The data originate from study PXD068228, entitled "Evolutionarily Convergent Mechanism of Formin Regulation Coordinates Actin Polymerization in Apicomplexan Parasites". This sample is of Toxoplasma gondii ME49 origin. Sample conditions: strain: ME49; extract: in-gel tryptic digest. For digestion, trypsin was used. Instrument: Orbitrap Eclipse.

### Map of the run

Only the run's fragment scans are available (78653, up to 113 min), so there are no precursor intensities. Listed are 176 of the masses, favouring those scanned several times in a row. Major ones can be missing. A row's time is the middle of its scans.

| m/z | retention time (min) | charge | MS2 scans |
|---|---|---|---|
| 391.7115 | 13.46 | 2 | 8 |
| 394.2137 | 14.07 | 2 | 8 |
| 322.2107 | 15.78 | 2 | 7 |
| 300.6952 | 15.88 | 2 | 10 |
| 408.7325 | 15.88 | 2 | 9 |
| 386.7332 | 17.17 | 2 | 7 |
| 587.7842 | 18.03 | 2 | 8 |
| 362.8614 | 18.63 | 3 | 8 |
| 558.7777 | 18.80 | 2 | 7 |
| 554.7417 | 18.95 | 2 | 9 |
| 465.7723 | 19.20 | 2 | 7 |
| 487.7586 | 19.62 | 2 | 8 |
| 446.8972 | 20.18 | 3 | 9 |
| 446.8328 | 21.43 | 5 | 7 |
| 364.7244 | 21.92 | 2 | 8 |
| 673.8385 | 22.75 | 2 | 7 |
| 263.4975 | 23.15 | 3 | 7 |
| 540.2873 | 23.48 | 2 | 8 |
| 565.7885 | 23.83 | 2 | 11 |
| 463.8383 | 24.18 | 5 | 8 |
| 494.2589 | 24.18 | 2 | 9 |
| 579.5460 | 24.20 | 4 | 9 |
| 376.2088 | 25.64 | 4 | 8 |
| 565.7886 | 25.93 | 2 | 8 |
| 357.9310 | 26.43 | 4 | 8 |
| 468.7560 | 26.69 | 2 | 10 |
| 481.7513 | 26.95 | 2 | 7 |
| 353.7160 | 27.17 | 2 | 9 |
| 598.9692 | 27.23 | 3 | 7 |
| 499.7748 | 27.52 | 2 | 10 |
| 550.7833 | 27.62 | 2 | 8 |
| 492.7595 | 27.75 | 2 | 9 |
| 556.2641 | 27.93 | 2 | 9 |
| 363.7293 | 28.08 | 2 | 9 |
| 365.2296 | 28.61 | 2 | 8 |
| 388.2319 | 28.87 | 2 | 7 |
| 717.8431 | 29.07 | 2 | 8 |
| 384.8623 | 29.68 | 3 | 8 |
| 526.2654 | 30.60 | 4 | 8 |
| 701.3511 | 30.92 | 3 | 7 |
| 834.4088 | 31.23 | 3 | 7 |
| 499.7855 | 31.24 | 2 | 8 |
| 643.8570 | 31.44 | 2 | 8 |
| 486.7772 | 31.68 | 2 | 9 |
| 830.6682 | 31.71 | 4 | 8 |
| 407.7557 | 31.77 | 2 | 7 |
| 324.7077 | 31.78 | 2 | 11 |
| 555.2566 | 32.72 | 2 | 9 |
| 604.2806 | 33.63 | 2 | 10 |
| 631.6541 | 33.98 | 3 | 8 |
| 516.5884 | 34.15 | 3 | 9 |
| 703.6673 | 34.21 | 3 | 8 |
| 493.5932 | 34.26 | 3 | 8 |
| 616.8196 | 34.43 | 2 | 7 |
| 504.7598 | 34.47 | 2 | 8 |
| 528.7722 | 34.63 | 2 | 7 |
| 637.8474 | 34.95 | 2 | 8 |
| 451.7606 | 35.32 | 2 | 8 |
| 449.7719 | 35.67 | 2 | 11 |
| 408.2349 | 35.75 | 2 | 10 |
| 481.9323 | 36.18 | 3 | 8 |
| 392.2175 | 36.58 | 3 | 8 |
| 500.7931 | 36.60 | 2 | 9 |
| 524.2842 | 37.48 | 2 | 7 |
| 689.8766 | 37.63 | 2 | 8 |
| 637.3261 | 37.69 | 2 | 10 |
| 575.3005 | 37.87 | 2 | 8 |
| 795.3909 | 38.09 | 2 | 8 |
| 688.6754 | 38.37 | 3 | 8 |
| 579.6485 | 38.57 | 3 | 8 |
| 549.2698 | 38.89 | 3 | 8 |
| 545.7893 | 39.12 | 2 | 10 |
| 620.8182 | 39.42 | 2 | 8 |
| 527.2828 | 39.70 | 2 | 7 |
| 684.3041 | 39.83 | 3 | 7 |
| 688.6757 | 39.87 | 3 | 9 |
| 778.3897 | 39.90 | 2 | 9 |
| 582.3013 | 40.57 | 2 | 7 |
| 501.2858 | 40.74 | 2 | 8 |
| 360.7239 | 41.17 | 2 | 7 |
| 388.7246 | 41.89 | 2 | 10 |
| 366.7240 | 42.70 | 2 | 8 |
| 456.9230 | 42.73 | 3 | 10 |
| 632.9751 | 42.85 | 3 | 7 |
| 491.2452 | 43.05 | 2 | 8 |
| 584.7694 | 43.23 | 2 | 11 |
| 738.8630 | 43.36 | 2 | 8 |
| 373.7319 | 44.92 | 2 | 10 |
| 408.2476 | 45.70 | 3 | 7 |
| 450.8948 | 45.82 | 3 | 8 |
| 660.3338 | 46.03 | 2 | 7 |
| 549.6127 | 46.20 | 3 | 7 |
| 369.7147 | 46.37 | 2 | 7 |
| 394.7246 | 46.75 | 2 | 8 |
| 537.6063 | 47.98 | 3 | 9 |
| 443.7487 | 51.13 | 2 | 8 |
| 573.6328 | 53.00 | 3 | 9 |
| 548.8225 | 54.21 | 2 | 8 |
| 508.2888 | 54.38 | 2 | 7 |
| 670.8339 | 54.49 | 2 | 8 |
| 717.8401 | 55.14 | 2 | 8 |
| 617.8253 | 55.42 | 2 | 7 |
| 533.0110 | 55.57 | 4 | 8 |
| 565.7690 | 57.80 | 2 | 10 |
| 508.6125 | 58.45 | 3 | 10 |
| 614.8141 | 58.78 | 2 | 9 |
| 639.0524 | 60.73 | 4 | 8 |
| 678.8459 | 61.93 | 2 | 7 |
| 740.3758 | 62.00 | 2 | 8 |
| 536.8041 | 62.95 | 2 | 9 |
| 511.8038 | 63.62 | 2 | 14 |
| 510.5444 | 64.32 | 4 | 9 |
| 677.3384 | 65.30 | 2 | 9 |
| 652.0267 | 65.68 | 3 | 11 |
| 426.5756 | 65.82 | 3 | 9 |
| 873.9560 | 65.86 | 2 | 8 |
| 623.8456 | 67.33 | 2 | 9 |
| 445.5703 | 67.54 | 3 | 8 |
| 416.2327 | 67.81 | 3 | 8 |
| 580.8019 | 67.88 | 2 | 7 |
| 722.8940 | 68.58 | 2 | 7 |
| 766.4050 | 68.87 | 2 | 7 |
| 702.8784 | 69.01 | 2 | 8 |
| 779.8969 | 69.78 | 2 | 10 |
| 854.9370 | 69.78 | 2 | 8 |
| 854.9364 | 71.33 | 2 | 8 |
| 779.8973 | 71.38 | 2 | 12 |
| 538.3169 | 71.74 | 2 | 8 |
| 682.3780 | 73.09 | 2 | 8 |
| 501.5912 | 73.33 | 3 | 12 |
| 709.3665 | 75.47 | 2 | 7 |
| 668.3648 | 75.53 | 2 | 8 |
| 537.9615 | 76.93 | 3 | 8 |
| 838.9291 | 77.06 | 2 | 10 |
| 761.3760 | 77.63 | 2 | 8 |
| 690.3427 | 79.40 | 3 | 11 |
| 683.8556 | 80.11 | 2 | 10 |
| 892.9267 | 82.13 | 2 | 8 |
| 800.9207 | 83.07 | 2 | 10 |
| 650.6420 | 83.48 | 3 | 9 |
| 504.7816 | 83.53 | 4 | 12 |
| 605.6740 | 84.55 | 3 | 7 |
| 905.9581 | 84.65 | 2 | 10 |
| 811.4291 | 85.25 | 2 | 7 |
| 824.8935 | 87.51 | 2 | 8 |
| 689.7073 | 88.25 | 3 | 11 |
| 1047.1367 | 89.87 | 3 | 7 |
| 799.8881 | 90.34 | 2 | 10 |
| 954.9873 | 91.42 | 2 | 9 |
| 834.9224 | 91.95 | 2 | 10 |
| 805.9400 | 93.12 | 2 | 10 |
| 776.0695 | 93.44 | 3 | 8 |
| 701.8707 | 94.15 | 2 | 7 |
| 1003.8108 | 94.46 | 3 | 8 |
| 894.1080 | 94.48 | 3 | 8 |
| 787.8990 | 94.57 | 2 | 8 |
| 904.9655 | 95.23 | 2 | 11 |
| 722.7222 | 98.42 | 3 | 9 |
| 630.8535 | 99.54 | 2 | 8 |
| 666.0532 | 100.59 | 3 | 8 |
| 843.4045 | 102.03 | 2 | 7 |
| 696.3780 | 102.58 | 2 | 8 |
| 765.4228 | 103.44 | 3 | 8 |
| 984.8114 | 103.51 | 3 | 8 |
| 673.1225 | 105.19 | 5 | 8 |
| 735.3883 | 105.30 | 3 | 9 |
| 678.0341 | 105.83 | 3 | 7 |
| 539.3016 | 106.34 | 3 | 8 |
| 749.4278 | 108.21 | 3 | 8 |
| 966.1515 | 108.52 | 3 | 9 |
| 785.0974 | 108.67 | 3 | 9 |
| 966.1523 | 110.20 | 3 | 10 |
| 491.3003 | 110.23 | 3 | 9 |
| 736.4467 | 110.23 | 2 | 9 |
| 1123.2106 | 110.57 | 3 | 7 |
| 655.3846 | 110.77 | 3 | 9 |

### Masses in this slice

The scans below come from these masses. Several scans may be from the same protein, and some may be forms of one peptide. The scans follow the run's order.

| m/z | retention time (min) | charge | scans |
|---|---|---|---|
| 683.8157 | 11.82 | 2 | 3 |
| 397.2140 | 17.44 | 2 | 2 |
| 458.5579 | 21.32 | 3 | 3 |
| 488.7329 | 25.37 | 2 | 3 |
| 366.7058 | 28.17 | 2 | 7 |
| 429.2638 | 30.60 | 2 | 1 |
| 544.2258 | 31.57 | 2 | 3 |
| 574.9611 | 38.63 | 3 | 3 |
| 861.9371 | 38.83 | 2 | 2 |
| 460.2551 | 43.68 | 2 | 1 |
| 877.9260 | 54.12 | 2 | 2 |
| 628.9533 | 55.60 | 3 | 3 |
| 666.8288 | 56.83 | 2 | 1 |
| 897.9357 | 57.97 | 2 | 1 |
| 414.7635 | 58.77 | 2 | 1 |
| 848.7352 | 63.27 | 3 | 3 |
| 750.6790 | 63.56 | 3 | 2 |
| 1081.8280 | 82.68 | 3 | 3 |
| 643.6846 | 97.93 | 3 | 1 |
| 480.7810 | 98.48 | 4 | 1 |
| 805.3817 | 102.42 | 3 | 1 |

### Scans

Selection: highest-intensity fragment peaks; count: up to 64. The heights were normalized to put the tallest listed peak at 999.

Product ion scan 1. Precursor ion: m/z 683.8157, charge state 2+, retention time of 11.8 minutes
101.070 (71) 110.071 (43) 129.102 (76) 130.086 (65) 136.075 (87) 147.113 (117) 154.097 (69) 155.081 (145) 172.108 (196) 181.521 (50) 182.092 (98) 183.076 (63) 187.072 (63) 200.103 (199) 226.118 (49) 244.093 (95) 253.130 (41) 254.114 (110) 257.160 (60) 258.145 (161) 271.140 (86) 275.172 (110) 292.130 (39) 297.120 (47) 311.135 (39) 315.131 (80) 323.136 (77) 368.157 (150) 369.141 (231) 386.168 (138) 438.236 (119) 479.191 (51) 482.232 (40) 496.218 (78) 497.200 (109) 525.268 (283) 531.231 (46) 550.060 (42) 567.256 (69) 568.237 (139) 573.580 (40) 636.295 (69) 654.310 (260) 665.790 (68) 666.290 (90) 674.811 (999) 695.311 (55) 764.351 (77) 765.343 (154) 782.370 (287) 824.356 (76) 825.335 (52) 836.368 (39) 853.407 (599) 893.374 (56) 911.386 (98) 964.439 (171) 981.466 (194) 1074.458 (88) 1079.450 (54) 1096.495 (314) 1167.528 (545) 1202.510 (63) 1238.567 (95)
Fragment ions:
147.11: y1+ +K
275.17: y2+ +Q
438.24: y3+ +Y
525.27: y4+ +S
654.31: y5+ +E
782.37: y6+ +Q
853.41: y7+ +A
981.47: y8+ +Q
1096.50: y9+ +D
1167.53: y10+ +A
1238.57: y11+ +A
200.10: b2+ +QA
271.14: b3+ +A
386.17: b4+ +D
129.10: y1-H2O+
130.09: y1-NH3+
257.16: y2-H2O+
258.15: y2-NH3+
636.30: y5-H2O+
765.34: y6-NH3+
964.44: y8-NH3+
482.23: y8-H2O++
182.09: b2-H2O+
183.08: b2-NH3+
253.13: b3-H2O+
254.11: b3-NH3+
368.16: b4-H2O+
369.14: b4-NH3+
496.22: b5-H2O+
497.20: b5-NH3+
567.26: b6-H2O+
568.24: b6-NH3+
695.31: b7-H2O+
824.36: b8-H2O+
825.34: b8-NH3+
911.39: b9-H2O+
1074.46: b10-H2O+
1202.51: b11-H2O+
101.07: a1+
172.11: a2+
674.81: prec-H2O++
187.07: internal-AD
244.09: internal-DQ
292.13: internal-YQ
315.13: internal-ADQ
136.08: immonium Y
Match: QAADQAQESYQK
Assignment confidence: near certain

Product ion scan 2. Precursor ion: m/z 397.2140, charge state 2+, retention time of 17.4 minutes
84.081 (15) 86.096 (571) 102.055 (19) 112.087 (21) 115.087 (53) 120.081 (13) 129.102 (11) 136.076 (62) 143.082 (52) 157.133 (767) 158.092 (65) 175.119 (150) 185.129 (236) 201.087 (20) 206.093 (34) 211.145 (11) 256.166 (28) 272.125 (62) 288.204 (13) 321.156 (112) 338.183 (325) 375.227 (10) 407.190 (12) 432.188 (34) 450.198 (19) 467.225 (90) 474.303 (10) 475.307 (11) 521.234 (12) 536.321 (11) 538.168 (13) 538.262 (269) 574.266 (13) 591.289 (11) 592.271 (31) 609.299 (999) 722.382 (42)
Fragment ions:
175.12: y1+ +R
338.18: y2+ +Y
467.23: y3+ +E
538.26: y4+ +A
609.30: y5+ +A
722.38: y6+ +L
185.13: b2+ +AL
256.17: b3+ +A
158.09: y1-NH3+
321.16: y2-NH3+
450.20: y3-NH3+
521.23: y4-NH3+
591.29: y5-H2O+
592.27: y5-NH3+
157.13: a2+
115.09: internal-AA-CO
143.08: internal-AA
201.09: internal-AE
272.13: internal-AAE
86.10: immonium L/I
102.06: immonium E
112.09: immonium R-NH3
136.08: immonium Y
Match: ALAAEYR
Assignment confidence: near certain

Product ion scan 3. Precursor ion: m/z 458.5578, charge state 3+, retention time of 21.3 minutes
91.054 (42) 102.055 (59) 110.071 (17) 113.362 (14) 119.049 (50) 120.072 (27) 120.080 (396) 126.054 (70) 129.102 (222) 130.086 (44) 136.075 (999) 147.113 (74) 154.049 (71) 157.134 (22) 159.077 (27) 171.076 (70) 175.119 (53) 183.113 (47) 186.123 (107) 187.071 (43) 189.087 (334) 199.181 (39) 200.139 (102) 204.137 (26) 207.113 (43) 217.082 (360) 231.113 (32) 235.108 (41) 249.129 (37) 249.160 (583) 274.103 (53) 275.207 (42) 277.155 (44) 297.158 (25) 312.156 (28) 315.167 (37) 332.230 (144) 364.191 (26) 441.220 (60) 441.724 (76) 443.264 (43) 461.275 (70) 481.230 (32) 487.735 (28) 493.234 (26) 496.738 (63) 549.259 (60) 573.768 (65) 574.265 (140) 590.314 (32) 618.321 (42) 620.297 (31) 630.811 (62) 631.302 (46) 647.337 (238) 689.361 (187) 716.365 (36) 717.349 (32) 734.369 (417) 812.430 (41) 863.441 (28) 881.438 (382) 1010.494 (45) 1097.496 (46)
Fragment ions:
147.11: y1+ +K
275.21: y2+ +K
332.23: y3+ +G
461.28: y4+ +E
590.31: y5+ +E
647.34: y6+ +G
734.37: y7+ +S
881.44: y8+ +F
441.22: y8++
1010.49: y9+ +E
1097.50: y10+ +S
549.26: y10++
277.16: b2+ +YI
364.19: b3+ +S
493.23: b4+ +E
129.10: y1-H2O+
130.09: y1-NH3+
443.26: y4-H2O+
315.17: y6-H2O++
716.37: y7-H2O+
717.35: y7-NH3+
863.44: y8-H2O+
496.74: y9-H2O++
249.16: a2+
159.08: internal-GE-CO
186.12: internal-GK
187.07: internal-GE
189.09: internal-SE-CO
207.11: internal-FS-CO
217.08: internal-SE
235.11: internal-FS
274.10: internal-SGE
102.06: immonium E
120.08: immonium F
136.08: immonium Y
Match: YISEFSGEEGKK
Assignment confidence: near certain

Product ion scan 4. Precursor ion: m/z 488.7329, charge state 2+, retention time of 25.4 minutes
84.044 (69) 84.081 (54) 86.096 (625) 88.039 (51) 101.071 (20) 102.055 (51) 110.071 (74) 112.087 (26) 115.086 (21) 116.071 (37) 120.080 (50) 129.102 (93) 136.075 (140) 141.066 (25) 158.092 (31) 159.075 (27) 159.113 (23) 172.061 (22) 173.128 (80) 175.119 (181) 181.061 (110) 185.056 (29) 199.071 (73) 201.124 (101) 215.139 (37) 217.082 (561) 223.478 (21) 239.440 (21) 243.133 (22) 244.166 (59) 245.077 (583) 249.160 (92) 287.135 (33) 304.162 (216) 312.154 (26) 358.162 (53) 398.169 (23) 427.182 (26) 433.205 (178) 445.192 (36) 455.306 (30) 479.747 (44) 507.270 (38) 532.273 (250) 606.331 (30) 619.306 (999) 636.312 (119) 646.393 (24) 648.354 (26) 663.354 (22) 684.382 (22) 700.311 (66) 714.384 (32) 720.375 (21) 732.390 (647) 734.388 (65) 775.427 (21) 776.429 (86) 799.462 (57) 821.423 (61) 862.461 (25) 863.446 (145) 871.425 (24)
Fragment ions:
175.12: y1+ +R
304.16: y2+ +E
433.21: y3+ +E
532.27: y4+ +V
619.31: y5+ +S
732.39: y6+ +L
245.08: b2+ +DE
358.16: b3+ +L
445.19: b4+ +S
158.09: y1-NH3+
287.14: y2-NH3+
714.38: y6-H2O+
427.18: b4-H2O+
88.04: a1+
217.08: a2+
173.13: internal-LS-CO
201.12: internal-LS
215.14: internal-EL-CO
243.13: internal-EL
84.04: immonium E-H2O
86.10: immonium L/I
102.06: immonium E
112.09: immonium R-NH3
Match: DELSVEER
Assignment confidence: near certain

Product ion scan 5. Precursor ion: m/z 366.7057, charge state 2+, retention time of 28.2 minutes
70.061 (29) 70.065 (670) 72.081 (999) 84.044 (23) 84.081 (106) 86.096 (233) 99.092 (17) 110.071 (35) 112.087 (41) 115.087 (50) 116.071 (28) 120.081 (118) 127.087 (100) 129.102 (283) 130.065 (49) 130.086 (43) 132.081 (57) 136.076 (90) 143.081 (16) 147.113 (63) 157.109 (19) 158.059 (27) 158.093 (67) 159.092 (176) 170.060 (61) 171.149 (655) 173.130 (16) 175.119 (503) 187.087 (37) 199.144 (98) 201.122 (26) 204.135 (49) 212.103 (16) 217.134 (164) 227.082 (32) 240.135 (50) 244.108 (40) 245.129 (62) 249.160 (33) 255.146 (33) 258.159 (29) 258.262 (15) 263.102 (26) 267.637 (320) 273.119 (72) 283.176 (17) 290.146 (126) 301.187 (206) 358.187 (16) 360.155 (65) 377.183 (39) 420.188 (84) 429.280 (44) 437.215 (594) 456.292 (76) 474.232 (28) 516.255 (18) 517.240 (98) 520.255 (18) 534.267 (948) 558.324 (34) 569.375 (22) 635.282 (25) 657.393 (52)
Fragment ions:
175.12: y1+ +R
290.15: y2+ +D
301.19: b3+ +KAT
157.11: y1-H2O+
158.09: y1-NH3+
273.12: y2-NH3+
283.18: b3-H2O+
358.19: prec-NH3++
84.08: immonium K-NH3
112.09: immonium R-NH3
Match: KATAADR
Assignment confidence: long shot

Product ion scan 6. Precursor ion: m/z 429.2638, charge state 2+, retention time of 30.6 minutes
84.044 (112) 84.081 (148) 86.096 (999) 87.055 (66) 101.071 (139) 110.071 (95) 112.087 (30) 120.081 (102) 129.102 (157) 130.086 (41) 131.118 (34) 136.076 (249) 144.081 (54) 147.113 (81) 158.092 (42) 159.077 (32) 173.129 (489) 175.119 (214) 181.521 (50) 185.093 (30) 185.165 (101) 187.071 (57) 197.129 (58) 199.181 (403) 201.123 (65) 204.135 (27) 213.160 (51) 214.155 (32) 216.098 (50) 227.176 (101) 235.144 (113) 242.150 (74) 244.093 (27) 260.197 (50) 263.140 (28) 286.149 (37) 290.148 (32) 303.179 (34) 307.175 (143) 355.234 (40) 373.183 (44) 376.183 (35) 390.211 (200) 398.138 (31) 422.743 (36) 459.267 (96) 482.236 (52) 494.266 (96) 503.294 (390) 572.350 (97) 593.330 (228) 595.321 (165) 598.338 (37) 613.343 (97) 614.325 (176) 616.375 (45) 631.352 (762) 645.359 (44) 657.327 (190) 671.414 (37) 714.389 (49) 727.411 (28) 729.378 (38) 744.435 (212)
Fragment ions:
175.12: y1+ +R
303.18: y2+ +Q
390.21: y3+ +S
503.29: y4+ +L
631.35: y5+ +Q
744.44: y6+ +L
227.18: b2+ +LL
355.23: b3+ +Q
158.09: y1-NH3+
286.15: y2-NH3+
373.18: y3-NH3+
613.34: y5-H2O+
614.33: y5-NH3+
307.18: y5-H2O++
727.41: y6-NH3+
199.18: a2+
173.13: internal-LS-CO
201.12: internal-LS
214.16: internal-LQ-CO
216.10: internal-SQ
242.15: internal-LQ
84.04: immonium Q-NH3
86.10: immonium L/I
101.07: immonium Q
112.09: immonium R-NH3
Match: LLQLSQR
Assignment confidence: near certain

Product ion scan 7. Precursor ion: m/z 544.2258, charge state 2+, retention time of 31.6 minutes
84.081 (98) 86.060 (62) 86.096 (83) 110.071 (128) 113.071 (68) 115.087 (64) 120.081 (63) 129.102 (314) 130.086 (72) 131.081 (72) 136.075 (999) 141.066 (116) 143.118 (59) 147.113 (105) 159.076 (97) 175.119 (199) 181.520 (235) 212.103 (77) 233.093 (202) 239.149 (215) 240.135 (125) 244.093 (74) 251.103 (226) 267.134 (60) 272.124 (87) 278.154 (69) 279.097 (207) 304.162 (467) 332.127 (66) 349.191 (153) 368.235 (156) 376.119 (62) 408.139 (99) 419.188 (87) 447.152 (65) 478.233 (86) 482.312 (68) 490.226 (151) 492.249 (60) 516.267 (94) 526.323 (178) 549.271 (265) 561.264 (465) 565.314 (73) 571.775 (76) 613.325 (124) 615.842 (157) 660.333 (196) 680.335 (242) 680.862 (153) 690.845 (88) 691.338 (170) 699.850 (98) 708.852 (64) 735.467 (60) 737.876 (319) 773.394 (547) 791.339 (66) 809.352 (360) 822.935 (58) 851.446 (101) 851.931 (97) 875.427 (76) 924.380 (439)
Fragment ions:
147.11: y1+ +K
278.15: y2+ +M
349.19: y3+ +A
478.23: y4+ +E
549.27: y5+ +A
809.35: y7+ +EM
924.38: y8+ +D
279.10: b2+ +YD
408.14: b3+ +E
129.10: y1-H2O+
130.09: y1-NH3+
791.34: y7-H2O+
251.10: a2+
272.12: internal-AEA
332.13: internal-EMA
376.12: internal-DEM
447.15: internal-DEMA
84.08: immonium K-NH3
136.08: immonium Y
Match: YDEMAEAMK
Assignment confidence: near certain

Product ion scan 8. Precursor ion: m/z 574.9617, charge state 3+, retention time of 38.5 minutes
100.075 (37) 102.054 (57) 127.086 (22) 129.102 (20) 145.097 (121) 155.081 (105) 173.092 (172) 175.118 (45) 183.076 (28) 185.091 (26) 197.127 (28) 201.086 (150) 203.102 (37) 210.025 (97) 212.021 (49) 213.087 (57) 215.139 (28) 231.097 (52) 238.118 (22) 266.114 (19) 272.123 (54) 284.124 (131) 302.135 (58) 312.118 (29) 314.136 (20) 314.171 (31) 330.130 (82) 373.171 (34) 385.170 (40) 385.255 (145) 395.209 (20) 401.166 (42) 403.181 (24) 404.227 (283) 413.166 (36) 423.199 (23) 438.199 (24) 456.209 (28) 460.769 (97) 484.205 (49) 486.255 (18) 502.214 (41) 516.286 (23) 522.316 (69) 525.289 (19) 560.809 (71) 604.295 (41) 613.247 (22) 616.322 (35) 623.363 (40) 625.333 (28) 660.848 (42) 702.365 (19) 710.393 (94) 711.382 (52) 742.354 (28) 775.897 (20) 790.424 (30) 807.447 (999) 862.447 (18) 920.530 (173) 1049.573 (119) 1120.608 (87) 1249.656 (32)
Fragment ions:
175.12: y1+ +R
385.26: y3+ +PI
522.32: y4+ +H
623.36: y5+ +T
710.39: y6+ +S
807.45: y7+ +P
404.23: y7++
920.53: y8+ +L
460.77: y8++
1049.57: y9+ +E
525.29: y9++
1120.61: y10+ +A
560.81: y10++
1249.66: y11+ +E
625.33: y11++
660.85: y12++ +A
775.90: y14++ +ET
173.09: b2+ +AT
302.14: b3+ +E
403.18: b4+ +T
790.42: y7-NH3+
516.29: y9-H2O++
616.32: y11-H2O++
702.37: y13-H2O++
155.08: b2-H2O+
284.12: b3-H2O+
385.17: b4-H2O+
456.21: b5-H2O+
145.10: a2+
183.08: internal-AE-H2O
185.09: internal-PS
201.09: internal-AE
203.10: internal-TE-CO
213.09: internal-TE-H2O
231.10: internal-TE
272.12: internal-AEA
312.12: internal-EAE-H2O
314.17: internal-AEL
330.13: internal-EAE
373.17: internal-TAEA
401.17: internal-AEAE
423.20: internal-PSTH
102.05: immonium E
Match: ATETAEAELPSTHPIR
Assignment confidence: near certain

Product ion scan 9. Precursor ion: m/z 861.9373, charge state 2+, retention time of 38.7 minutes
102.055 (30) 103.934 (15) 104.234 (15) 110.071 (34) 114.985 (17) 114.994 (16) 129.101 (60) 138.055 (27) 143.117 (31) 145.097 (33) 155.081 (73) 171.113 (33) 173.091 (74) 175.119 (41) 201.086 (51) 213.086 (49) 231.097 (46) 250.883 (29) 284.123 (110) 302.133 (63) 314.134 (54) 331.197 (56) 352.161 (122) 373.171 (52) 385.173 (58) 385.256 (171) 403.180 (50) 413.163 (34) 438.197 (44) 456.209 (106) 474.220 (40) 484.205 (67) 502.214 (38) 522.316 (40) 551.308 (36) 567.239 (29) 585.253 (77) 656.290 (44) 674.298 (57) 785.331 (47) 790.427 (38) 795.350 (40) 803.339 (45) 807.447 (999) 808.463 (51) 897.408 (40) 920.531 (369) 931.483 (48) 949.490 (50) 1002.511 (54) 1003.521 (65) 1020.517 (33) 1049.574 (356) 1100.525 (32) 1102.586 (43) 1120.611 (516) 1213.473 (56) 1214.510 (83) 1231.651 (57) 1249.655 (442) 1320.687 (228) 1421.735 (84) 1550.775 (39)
The same neutral mass as scan 8, at another charge and at about the same time. The peaks in common include scan 8's y1+, y3+, y4+, y7+, y8+, y9+, y10+ and y11+.
Fragment ions:
175.12: y1+ +R
385.26: y3+ +PI
522.32: y4+ +H
807.45: y7+ +PST
920.53: y8+ +L
1049.57: y9+ +E
1120.61: y10+ +A
1249.66: y11+ +E
1320.69: y12+ +A
1421.74: y13+ +T
1550.78: y14+ +E
173.09: b2+ +AT
302.13: b3+ +E
403.18: b4+ +T
474.22: b5+ +A
674.30: b7+ +EA
803.34: b8+ +E
790.43: y7-NH3+
1102.59: y10-H2O+
1231.65: y11-H2O+
155.08: b2-H2O+
284.12: b3-H2O+
385.17: b4-H2O+
456.21: b5-H2O+
585.25: b6-H2O+
656.29: b7-H2O+
785.33: b8-H2O+
145.10: a2+
201.09: internal-AE
213.09: internal-TE-H2O
231.10: internal-TE
373.17: internal-TAEA
102.06: immonium E
110.07: immonium H
Match: ATETAEAELPSTHPIR
Assignment confidence: near certain

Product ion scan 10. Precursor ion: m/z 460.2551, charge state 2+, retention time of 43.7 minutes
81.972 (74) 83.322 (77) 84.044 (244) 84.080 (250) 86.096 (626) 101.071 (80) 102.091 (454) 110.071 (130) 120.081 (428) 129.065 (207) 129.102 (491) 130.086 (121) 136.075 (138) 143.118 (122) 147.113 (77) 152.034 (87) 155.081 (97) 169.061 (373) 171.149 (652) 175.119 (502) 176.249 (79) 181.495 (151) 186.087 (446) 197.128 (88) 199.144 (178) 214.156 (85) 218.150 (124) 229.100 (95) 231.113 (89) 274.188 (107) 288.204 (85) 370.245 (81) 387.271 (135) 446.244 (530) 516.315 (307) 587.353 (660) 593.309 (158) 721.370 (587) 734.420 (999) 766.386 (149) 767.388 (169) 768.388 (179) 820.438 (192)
Fragment ions:
175.12: y1+ +R
274.19: y2+ +V
387.27: y3+ +L
516.32: y4+ +E
587.35: y5+ +A
734.42: y6+ +F
186.09: b2+ +GQ
370.25: y3-NH3+
169.06: b2-NH3+
84.04: immonium E-H2O
86.10: immonium L/I
101.07: immonium Q
120.08: immonium F
Match: GQFAELVR
Assignment confidence: near certain

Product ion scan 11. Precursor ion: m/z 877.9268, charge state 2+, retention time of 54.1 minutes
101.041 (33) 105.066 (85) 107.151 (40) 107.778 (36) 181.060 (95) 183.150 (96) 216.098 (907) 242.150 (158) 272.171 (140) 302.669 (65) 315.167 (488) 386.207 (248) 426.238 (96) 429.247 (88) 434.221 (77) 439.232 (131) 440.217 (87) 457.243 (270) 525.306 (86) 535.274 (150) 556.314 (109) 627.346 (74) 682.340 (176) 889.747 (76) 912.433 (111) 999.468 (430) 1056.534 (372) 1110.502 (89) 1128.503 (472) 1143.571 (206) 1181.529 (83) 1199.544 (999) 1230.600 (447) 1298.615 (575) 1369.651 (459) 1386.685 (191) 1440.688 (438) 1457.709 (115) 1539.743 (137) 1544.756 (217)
Fragment ions:
434.22: y4+
535.27: y5+ +T
682.34: y6+ +F
912.43: y8+ +TE
999.47: y9+ +S
1128.50: y10+ +E
1199.54: y11+ +A
1298.62: y12+ +V
1369.65: y13+ +A
1440.69: y14+ +A
1539.74: y15+ +V
216.10: b2+ +SQ
315.17: b3+ +V
386.21: b4+ +A
457.24: b5+ +A
556.31: b6+ +V
627.35: b7+ +A
1110.50: y10-H2O+
1181.53: y11-H2O+
439.23: b5-H2O+
440.22: b5-NH3+
429.25: a5+
242.15: internal-VAA
Match: SQVAAVAESTEFTEASK
Assignment confidence: near certain
Another precursor seems to contribute: PISAGVSSPEEPAASLSR, 2+, precursor 877.95. Ions: b5+ 426.24, b6+ 525.31, y10+ 1056.53, y11+ 1143.57, y12+ 1230.60, y14+ 1386.69, y16+ 1544.76

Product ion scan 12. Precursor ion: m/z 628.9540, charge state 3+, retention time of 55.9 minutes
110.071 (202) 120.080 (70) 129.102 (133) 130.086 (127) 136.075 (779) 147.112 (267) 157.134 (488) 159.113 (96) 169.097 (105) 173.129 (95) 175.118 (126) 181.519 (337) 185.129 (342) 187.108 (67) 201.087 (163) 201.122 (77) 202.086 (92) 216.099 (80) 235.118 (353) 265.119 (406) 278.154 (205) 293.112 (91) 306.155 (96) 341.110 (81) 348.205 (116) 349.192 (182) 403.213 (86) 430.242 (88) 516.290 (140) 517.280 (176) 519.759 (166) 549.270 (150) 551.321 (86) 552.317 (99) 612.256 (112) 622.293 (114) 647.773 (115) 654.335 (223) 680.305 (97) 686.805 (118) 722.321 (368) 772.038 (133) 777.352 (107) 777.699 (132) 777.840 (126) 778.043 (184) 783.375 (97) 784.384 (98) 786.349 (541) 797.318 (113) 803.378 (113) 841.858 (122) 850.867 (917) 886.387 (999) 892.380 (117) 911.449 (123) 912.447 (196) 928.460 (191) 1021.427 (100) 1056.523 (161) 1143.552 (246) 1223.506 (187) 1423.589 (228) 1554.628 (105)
Relative to scan 7, the neutral mass is about 797.40 Da heavier. Shared peaks include that scan's y1+, y2+, y3+ and y5+.
Fragment ions:
147.11: y1+ +K
278.15: y2+ +M
349.19: y3+ +A
549.27: y5+ +AE
680.31: y6+ +M
686.81: y11++
722.32: y12++ +A
786.35: y13++ +Q
850.87: y14++ +E
886.39: y15++ +A
185.13: b2+ +LA
129.10: y1-H2O+
130.09: y1-NH3+
777.35: y13-H2O++
777.84: y13-NH3++
841.86: y14-H2O++
157.13: a2+
201.09: internal-AE
136.08: immonium Y
Match: LAEQAERYDEMAEAMK
Assignment confidence: near certain

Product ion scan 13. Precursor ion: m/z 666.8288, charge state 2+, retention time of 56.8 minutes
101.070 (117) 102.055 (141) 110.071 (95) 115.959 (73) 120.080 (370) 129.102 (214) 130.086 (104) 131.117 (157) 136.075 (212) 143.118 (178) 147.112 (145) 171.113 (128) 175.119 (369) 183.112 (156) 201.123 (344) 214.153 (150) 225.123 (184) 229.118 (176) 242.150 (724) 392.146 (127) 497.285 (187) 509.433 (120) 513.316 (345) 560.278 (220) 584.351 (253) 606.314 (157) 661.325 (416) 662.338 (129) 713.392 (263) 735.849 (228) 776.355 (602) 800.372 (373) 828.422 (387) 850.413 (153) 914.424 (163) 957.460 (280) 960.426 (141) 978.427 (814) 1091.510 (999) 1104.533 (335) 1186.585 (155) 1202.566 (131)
Fragment ions:
175.12: y1+ +R
513.32: y5+
584.35: y6+ +A
713.39: y7+ +E
828.42: y8+ +D
957.46: y9+ +E
1104.53: y10+ +F
229.12: b2+ +EV
1186.59: y11-NH3+
102.06: a1+
201.12: a2+
242.15: internal-AGL
392.15: internal-FED
120.08: immonium F
Match: EVFEDEAPAGLR
Assignment confidence: near certain

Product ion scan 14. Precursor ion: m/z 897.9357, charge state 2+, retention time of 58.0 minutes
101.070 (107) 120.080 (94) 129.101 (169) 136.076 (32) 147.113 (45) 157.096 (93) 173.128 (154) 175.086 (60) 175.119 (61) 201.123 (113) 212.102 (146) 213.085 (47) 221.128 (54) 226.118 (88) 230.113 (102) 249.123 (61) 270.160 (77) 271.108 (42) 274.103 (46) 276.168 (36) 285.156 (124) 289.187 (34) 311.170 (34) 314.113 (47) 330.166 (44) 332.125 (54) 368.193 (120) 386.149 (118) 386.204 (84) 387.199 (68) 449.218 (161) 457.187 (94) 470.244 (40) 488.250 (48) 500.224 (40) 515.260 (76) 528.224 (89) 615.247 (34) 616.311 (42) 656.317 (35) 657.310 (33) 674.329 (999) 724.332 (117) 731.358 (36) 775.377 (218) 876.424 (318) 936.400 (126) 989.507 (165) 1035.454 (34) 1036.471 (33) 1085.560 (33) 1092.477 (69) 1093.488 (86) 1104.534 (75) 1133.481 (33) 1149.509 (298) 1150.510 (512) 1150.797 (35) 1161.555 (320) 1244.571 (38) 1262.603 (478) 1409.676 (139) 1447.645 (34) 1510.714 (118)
Fragment ions:
147.11: y1+ +K
289.19: y3+ +AA
449.22: y4+ +C[+57.0215]
674.33: y6+ +PQ
775.38: y7+ +T
876.42: y8+ +T
989.51: y9+ +I
1104.53: y10+ +D
1161.56: y11+ +G
1262.60: y12+ +T
1409.68: y13+ +F
1510.71: y14+ +T
157.10: b2+ +GV
285.16: b3+ +Q
386.20: b4+ +T
201.12: y2-NH3+
368.19: b4-H2O+
515.26: b5-H2O+
616.31: b6-H2O+
129.10: a2+
212.10: internal-QT-H2O
221.13: internal-TF-CO
226.12: internal-PQ
230.11: internal-QT
249.12: internal-TF
274.10: internal-TGD
330.17: internal-DIT
386.15: internal-PQC[+57.0215]
457.19: internal-PQC[+57.0215]A
528.22: internal-PQC[+57.0215]AA
101.07: immonium Q
120.08: immonium F
Match: GVQTFTGDITTPQC[+57.0215]AAK
Assignment confidence: near certain

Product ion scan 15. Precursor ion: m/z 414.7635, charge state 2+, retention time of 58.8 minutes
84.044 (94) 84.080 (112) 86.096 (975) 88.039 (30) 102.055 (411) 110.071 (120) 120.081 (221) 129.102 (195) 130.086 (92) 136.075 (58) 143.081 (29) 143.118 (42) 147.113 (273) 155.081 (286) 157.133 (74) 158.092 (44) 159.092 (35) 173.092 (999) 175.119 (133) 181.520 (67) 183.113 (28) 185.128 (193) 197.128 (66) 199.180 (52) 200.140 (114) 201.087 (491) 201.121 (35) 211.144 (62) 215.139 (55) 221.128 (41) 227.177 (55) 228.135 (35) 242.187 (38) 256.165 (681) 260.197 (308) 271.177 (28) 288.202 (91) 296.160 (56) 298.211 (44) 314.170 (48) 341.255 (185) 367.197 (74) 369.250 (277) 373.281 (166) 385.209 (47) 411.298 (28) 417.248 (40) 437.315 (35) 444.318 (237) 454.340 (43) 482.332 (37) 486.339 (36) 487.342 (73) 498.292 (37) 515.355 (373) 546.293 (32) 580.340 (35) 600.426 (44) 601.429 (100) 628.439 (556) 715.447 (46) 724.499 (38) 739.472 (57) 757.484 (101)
Fragment ions:
147.11: y1+ +K
260.20: y2+ +L
373.28: y3+ +L
444.32: y4+ +A
515.36: y5+ +A
628.44: y6+ +L
757.48: y7+ +E
201.09: b2+ +AE
314.17: b3+ +L
385.21: b4+ +A
129.10: y1-H2O+
130.09: y1-NH3+
242.19: y2-H2O+
739.47: y7-H2O+
296.16: b3-H2O+
367.20: b4-H2O+
173.09: a2+
143.08: internal-AA
157.13: internal-LA-CO
185.13: internal-LA
199.18: internal-LL-CO
227.18: internal-LL
256.17: internal-LAA
298.21: internal-ALL
369.25: internal-LAAL
84.04: immonium E-H2O
84.08: immonium K-NH3
86.10: immonium L/I
102.06: immonium E
Match: AELAALLK
Assignment confidence: near certain

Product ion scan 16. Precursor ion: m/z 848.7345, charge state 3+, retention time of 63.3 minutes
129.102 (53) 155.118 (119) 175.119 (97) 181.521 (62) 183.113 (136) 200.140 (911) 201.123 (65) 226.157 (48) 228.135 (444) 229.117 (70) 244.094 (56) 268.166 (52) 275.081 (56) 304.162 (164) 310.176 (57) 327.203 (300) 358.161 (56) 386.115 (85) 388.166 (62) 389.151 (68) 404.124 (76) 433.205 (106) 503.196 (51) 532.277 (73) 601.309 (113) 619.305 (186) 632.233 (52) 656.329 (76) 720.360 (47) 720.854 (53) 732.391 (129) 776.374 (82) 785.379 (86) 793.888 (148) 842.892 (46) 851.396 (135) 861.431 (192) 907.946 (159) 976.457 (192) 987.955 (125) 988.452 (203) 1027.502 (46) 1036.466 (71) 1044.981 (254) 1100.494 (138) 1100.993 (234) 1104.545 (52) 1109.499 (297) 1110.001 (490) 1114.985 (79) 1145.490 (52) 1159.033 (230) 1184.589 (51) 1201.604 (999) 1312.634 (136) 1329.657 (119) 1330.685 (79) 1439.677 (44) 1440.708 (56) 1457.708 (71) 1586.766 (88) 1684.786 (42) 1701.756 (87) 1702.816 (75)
Against scan 4, the neutral mass is about 1567.73 Da heavier. Recurring here: scan 4's y1+, y2+, y3+, y4+, y5+ and y6+.
Fragment ions:
175.12: y1+ +R
304.16: y2+ +E
433.21: y3+ +E
532.28: y4+ +V
619.31: y5+ +S
732.39: y6+ +L
861.43: y7+ +E
976.46: y8+ +D
1104.55: y9+ +K
1201.60: y10+ +P
601.31: y10++
1329.66: y11+ +Q
1457.71: y12+ +Q
1586.77: y13+ +E
793.89: y13++
851.40: y14++ +D
907.95: y15++ +L
987.96: y16++ +C[+57.0215]
1044.98: y17++ +N
1109.50: y18++ +E
1159.03: y19++ +V
228.14: b2+ +NL
327.20: b3+ +V
1184.59: y10-NH3+
1312.63: y11-NH3+
656.33: y11-H2O++
1440.71: y12-NH3+
720.36: y12-H2O++
720.85: y12-NH3++
785.38: y13-NH3++
1684.79: y14-NH3+
842.89: y14-NH3++
1036.47: y17-NH3++
1100.49: y18-H2O++
1100.99: y18-NH3++
310.18: b3-NH3+
200.14: a2+
183.11: internal-LS-H2O
201.12: internal-LS
226.16: internal-PK
229.12: internal-VE
244.09: internal-EN
275.08: internal-NC[+57.0215]
358.16: internal-LDE
386.12: internal-ENC[+57.0215]-H2O
388.17: internal-NC[+57.0215]L
389.15: internal-C[+57.0215]LD
404.12: internal-ENC[+57.0215]
503.20: internal-VENC[+57.0215]
988.45: y16++ iso1
1110.00: y18++ iso1
Match: NLVENC[+57.0215]LDEQQPKDELSVEER
Assignment confidence: near certain

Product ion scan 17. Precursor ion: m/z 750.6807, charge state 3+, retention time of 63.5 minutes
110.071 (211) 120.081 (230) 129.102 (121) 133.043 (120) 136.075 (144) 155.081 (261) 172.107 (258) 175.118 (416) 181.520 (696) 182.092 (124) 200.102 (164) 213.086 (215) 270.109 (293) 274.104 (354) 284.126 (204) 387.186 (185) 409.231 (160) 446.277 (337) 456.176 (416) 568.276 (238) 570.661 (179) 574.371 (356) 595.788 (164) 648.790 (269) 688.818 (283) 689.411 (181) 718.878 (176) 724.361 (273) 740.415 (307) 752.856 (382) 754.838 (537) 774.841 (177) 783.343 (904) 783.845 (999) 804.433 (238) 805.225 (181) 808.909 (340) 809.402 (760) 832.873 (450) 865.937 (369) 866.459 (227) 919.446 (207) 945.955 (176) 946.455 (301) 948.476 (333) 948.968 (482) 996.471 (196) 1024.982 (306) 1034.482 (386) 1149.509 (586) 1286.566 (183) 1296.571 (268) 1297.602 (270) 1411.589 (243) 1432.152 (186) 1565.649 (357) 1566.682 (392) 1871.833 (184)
Fragment ions:
175.12: y1+ +R
446.28: y4+ +TGL
574.37: y5+ +K
804.43: y7+ +DD
919.45: y8+ +D
1034.48: y9+ +D
1149.51: y10+ +D
1296.57: y11+ +F
648.79: y11++
1411.59: y12+ +D
754.84: y13++ +P
1565.65: y14+ +G
783.34: y14++
832.87: y15++ +V
200.10: b2+ +QA
774.84: y14-NH3++
182.09: b2-H2O+
284.13: b3-NH3+
456.18: b5-NH3+
568.28: b6-H2O+
724.36: b8-H2O+
172.11: a2+
155.08: internal-GP
213.09: internal-PD
270.11: internal-GPD
274.10: internal-TDG
387.19: internal-TDGI
120.08: immonium F
783.85: y14++ iso1
Match: QATDGIVGPDFDDDDDKTGLR
Assignment confidence: near certain

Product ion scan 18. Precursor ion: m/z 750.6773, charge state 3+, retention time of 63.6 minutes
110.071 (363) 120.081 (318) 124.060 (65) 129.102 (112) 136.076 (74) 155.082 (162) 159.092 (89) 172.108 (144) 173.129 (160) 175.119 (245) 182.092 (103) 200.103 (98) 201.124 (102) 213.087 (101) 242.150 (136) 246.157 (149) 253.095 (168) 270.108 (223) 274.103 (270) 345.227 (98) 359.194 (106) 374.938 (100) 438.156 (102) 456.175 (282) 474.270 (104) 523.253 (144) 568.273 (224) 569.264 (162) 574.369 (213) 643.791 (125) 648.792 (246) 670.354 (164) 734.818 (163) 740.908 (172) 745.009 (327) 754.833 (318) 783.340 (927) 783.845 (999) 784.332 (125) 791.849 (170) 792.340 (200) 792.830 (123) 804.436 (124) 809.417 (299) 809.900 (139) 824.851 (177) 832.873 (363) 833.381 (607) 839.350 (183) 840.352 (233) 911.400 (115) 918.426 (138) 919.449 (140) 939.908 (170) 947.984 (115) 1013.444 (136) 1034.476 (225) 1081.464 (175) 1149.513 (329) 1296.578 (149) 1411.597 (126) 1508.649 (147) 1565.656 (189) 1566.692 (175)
The same precursor as scan 17 and at about the same time. The peaks in common include scan 17's y10+, y11+, y11++, y12+, y13++, y14+, y14++ and y15++.
Fragment ions:
175.12: y1+ +R
345.23: y3+ +GL
574.37: y5+ +KT
919.45: y8+ +DDD
1034.48: y9+ +D
1149.51: y10+ +D
1296.58: y11+ +F
648.79: y11++
1411.60: y12+ +D
1508.65: y13+ +P
754.83: y13++
1565.66: y14+ +G
783.34: y14++
832.87: y15++ +V
200.10: b2+ +QA
182.09: b2-H2O+
456.18: b5-NH3+
568.27: b6-H2O+
569.26: b6-NH3+
172.11: a2+
745.01: prec-NH3+++
155.08: internal-GP
213.09: internal-PD
270.11: internal-GPD
274.10: internal-TDG
120.08: immonium F
783.85: y14++ iso1
833.38: y15++ iso1
Match: QATDGIVGPDFDDDDDKTGLR
Assignment confidence: near certain

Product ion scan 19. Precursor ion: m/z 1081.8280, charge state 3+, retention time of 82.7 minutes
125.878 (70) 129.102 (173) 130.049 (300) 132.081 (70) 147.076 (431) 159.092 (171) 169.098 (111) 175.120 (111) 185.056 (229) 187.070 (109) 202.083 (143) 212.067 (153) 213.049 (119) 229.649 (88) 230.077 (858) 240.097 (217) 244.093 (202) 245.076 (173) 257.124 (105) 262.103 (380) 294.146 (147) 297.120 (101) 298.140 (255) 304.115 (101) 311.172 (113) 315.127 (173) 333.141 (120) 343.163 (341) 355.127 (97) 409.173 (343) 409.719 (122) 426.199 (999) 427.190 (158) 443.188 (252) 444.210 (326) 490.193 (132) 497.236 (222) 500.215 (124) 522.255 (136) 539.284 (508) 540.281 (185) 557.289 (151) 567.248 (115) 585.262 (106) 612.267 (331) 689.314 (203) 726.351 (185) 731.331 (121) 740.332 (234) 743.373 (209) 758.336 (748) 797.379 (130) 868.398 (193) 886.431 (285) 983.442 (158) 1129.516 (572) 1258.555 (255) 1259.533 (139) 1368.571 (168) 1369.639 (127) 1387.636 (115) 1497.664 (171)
Fragment ions:
147.08: y1+ +Q
262.10: y2+ +D
333.14: y3+ +A
758.34: y7+
886.43: y8+ +K
1129.52: y11+ +GGE
1258.56: y12+ +E
230.08: b2+ +DN
343.16: b3+ +L
444.21: b4+ +T
557.29: b5+ +L
743.37: b6+ +W
130.05: y1-NH3+
244.09: y2-H2O+
245.08: y2-NH3+
315.13: y3-H2O+
443.19: y4-H2O+
1497.66: y14-NH3+
212.07: b2-H2O+
213.05: b2-NH3+
426.20: b4-H2O+
539.28: b5-H2O+
726.35: b6-NH3+
202.08: a2+
169.10: internal-PA
187.07: internal-AD
257.12: internal-QQ
298.14: internal-PAE
304.12: internal-TSD
490.19: internal-WTSD
497.24: internal-PAEQA
612.27: internal-PAEQAD
159.09: immonium W
Match: DNLTLWTSDLQADQQQQEGGEKPAEQADQ
Assignment confidence: very likely

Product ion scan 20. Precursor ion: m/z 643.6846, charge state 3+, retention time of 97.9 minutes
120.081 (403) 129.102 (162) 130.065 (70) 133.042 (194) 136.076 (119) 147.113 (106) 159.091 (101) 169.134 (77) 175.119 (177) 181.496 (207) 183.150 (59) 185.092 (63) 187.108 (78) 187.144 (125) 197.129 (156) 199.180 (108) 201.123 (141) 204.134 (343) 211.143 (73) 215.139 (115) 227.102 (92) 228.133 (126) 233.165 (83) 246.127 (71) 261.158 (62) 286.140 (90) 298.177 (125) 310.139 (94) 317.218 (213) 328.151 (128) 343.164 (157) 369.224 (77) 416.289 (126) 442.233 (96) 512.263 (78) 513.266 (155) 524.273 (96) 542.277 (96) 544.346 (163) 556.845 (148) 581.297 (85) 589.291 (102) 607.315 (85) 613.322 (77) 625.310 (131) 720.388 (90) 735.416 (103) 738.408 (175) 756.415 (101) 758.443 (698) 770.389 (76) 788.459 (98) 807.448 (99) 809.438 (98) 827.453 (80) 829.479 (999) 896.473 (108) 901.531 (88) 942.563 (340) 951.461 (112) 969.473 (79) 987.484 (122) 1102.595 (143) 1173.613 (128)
Fragment ions:
147.11: y1+ +K
204.13: y2+ +G
317.22: y3+ +L
416.29: y4+ +V
544.35: y5+ +Q
758.44: y7+ +DV
829.48: y8+ +A
942.56: y9+ +L
1102.60: y10+ +C[+57.0215]
215.14: b2+ +LT
542.28: b5+ +TPE
756.42: b7+ +TL
827.45: b8+ +A
987.48: b9+ +C[+57.0215]
129.10: y1-H2O+
187.11: y2-NH3+
197.13: b2-H2O+
298.18: b3-H2O+
524.27: b5-H2O+
738.41: b7-H2O+
809.44: b8-H2O+
969.47: b9-H2O+
187.14: a2+
227.10: internal-PE
228.13: internal-VQ
286.14: internal-ADV
310.14: internal-TPE-H2O
328.15: internal-TPE
343.16: internal-DVQ
442.23: internal-DVQV
133.04: immonium C(cam)
Match: LTTPETLAC[+57.0215]LADVQVLGK
Assignment confidence: near certain

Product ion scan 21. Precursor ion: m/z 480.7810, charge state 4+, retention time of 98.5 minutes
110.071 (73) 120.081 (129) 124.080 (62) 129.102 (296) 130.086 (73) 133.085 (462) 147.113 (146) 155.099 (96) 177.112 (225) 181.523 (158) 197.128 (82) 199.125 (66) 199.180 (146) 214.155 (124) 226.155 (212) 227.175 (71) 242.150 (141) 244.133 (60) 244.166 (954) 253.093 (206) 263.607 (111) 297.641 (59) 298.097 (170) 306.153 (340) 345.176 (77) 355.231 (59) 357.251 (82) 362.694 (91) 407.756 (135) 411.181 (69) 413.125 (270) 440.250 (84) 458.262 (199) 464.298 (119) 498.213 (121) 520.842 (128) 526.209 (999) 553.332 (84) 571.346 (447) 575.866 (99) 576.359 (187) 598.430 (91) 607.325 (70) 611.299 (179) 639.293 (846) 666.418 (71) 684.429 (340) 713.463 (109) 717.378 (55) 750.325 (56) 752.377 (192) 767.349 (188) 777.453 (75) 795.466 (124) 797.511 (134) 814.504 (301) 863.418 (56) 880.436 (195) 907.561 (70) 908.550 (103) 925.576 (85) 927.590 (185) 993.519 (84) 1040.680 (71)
Fragment ions:
147.11: y1+ +K
244.17: y2+ +P
357.25: y3+ +I
598.43: y5+ +KL
713.46: y6+ +D
814.50: y7+ +T
407.76: y7++
927.59: y8+ +L
464.30: y8++
1040.68: y9+ +L
520.84: y9++
411.18: b3+ +IC[+57.0215]H
526.21: b4+ +D
263.61: b4++
639.29: b5+ +I
752.38: b6+ +L
880.44: b7+ +Q
993.52: b8+ +L
129.10: y1-H2O+
130.09: y1-NH3+
226.16: y2-H2O+
575.87: y10-H2O++
576.36: y10-NH3++
863.42: b7-NH3+
717.38: b12-NH3++
498.21: a4+
611.30: a5+
199.18: internal-IL-CO
214.16: internal-LQ-CO
227.18: internal-IL
242.15: internal-LQ
253.09: internal-HD
298.10: internal-C[+57.0215]H
345.18: internal-TDK
413.13: internal-C[+57.0215]HD
458.26: internal-LTDK
110.07: immonium H
Match: IC[+57.0215]HDILQLLTDKLIPK
Assignment confidence: near certain

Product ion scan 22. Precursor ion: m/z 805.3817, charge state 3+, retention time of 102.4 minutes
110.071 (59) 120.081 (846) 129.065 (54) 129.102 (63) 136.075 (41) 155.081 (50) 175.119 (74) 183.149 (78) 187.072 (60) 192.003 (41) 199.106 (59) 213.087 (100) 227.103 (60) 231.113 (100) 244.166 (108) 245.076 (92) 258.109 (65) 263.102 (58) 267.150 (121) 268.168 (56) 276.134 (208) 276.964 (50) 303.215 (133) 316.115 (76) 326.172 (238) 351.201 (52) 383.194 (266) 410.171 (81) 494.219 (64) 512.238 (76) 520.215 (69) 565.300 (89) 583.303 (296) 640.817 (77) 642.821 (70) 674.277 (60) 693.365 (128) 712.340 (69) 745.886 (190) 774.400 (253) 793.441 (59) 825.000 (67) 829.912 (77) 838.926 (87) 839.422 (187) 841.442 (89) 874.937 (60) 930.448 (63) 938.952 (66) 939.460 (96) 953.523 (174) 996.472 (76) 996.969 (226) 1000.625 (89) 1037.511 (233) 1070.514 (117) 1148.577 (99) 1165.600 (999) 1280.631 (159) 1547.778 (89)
Fragment ions:
303.22: y2+ +RK
565.30: y4+ +FD
693.37: y5+ +Q
953.52: y7+ +LF
1165.60: y9+ +PD
583.30: y9++
1280.63: y10+ +D
640.82: y10++
745.89: y12++ +PL
1547.78: y13+ +G
774.40: y13++
838.93: y14++ +E
938.95: y16++ +EA
996.47: y17++ +D
129.07: b2+ +GA
276.13: b3+ +F
129.10: y1-H2O+
1148.58: y9-NH3+
829.91: y14-H2O++
930.45: y16-NH3++
520.22: b5-H2O+
155.08: internal-GP
187.07: internal-EG
213.09: internal-DP
245.08: internal-DE
258.11: internal-AEG
263.10: internal-FD
316.12: internal-DEA
326.17: internal-PLD
383.19: internal-GPLD
410.17: internal-FFD
120.08: immonium F
939.46: y16++ iso1
Match: GAFFDEAEGPLDPDLFQFDRK
Assignment confidence: near certain

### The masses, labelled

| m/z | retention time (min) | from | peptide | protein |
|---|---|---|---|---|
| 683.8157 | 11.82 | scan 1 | QAADQAQESYQK | 14-3-3 protein (A0A125YLJ4) |
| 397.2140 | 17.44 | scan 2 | ALAAEYR | 14-3-3 protein (A0A125YLJ4) |
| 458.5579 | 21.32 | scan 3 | YISEFSGEEGKK | 14-3-3 protein (A0A125YLJ4) |
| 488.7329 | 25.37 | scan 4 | DELSVEER | 14-3-3 protein (A0A125YLJ4) |
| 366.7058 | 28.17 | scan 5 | KATAADR (only a guess) | Putative rRNA methyltransferase (S8GUX4), if the peptide is right |
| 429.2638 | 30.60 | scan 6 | LLQLSQR | Putative rRNA methyltransferase (S8GUX4) |
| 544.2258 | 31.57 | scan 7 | YDEMAEAMK | 14-3-3 protein (A0A125YLJ4) |
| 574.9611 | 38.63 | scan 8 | ATETAEAELPSTHPIR | 14-3-3 protein (A0A125YLJ4) |
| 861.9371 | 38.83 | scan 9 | ATETAEAELPSTHPIR | 14-3-3 protein (A0A125YLJ4) |
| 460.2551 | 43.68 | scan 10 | GQFAELVR | Putative rRNA methyltransferase (S8GUX4) |
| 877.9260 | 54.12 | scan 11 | SQVAAVAESTEFTEASK | Putative rRNA methyltransferase (S8GUX4) |
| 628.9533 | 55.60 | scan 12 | LAEQAERYDEMAEAMK | 14-3-3 protein (A0A125YLJ4) |
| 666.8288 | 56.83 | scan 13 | EVFEDEAPAGLR | Putative rRNA methyltransferase (S8GUX4) |
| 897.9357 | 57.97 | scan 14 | GVQTFTGDITTPQC[+57.0215]AAK | Putative rRNA methyltransferase (S8GUX4) |
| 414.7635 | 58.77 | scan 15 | AELAALLK | Putative rRNA methyltransferase (S8GUX4) |
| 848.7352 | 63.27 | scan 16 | NLVENC[+57.0215]LDEQQPKDELSVEER | 14-3-3 protein (A0A125YLJ4) |
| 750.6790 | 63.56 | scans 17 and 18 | QATDGIVGPDFDDDDDKTGLR | Putative rRNA methyltransferase (S8GUX4) |
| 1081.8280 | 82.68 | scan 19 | DNLTLWTSDLQADQQQQEGGEKPAEQADQ | 14-3-3 protein (A0A125YLJ4) |
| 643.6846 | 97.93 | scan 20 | LTTPETLAC[+57.0215]LADVQVLGK | Putative rRNA methyltransferase (S8GUX4) |
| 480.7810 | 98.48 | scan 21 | IC[+57.0215]HDILQLLTDKLIPK | 14-3-3 protein (A0A125YLJ4) |
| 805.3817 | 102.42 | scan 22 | GAFFDEAEGPLDPDLFQFDRK | Putative rRNA methyltransferase (S8GUX4) |

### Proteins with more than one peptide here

- Scans 1, 2, 3, 4, 7, 8, 9, 12, 16, 19 and 21: 10 peptides of 14-3-3 protein (TGME49_263090, A0A125YLJ4). These scans cover residues 75-111, 149-155, 165-180, 200-239 and 295-323 of its 323 residues.
- Scans 6, 10, 11, 13, 14, 15, 17, 18, 20 and 22: 9 peptides of Putative rRNA methyltransferase (TGME49_207990, S8GUX4). These scans cover residues 37-43, 91-107, 287-294, 352-377, 460-480, 627-638, 744-764 and 882-898 of its 981 residues. Scan 5 may belong here too.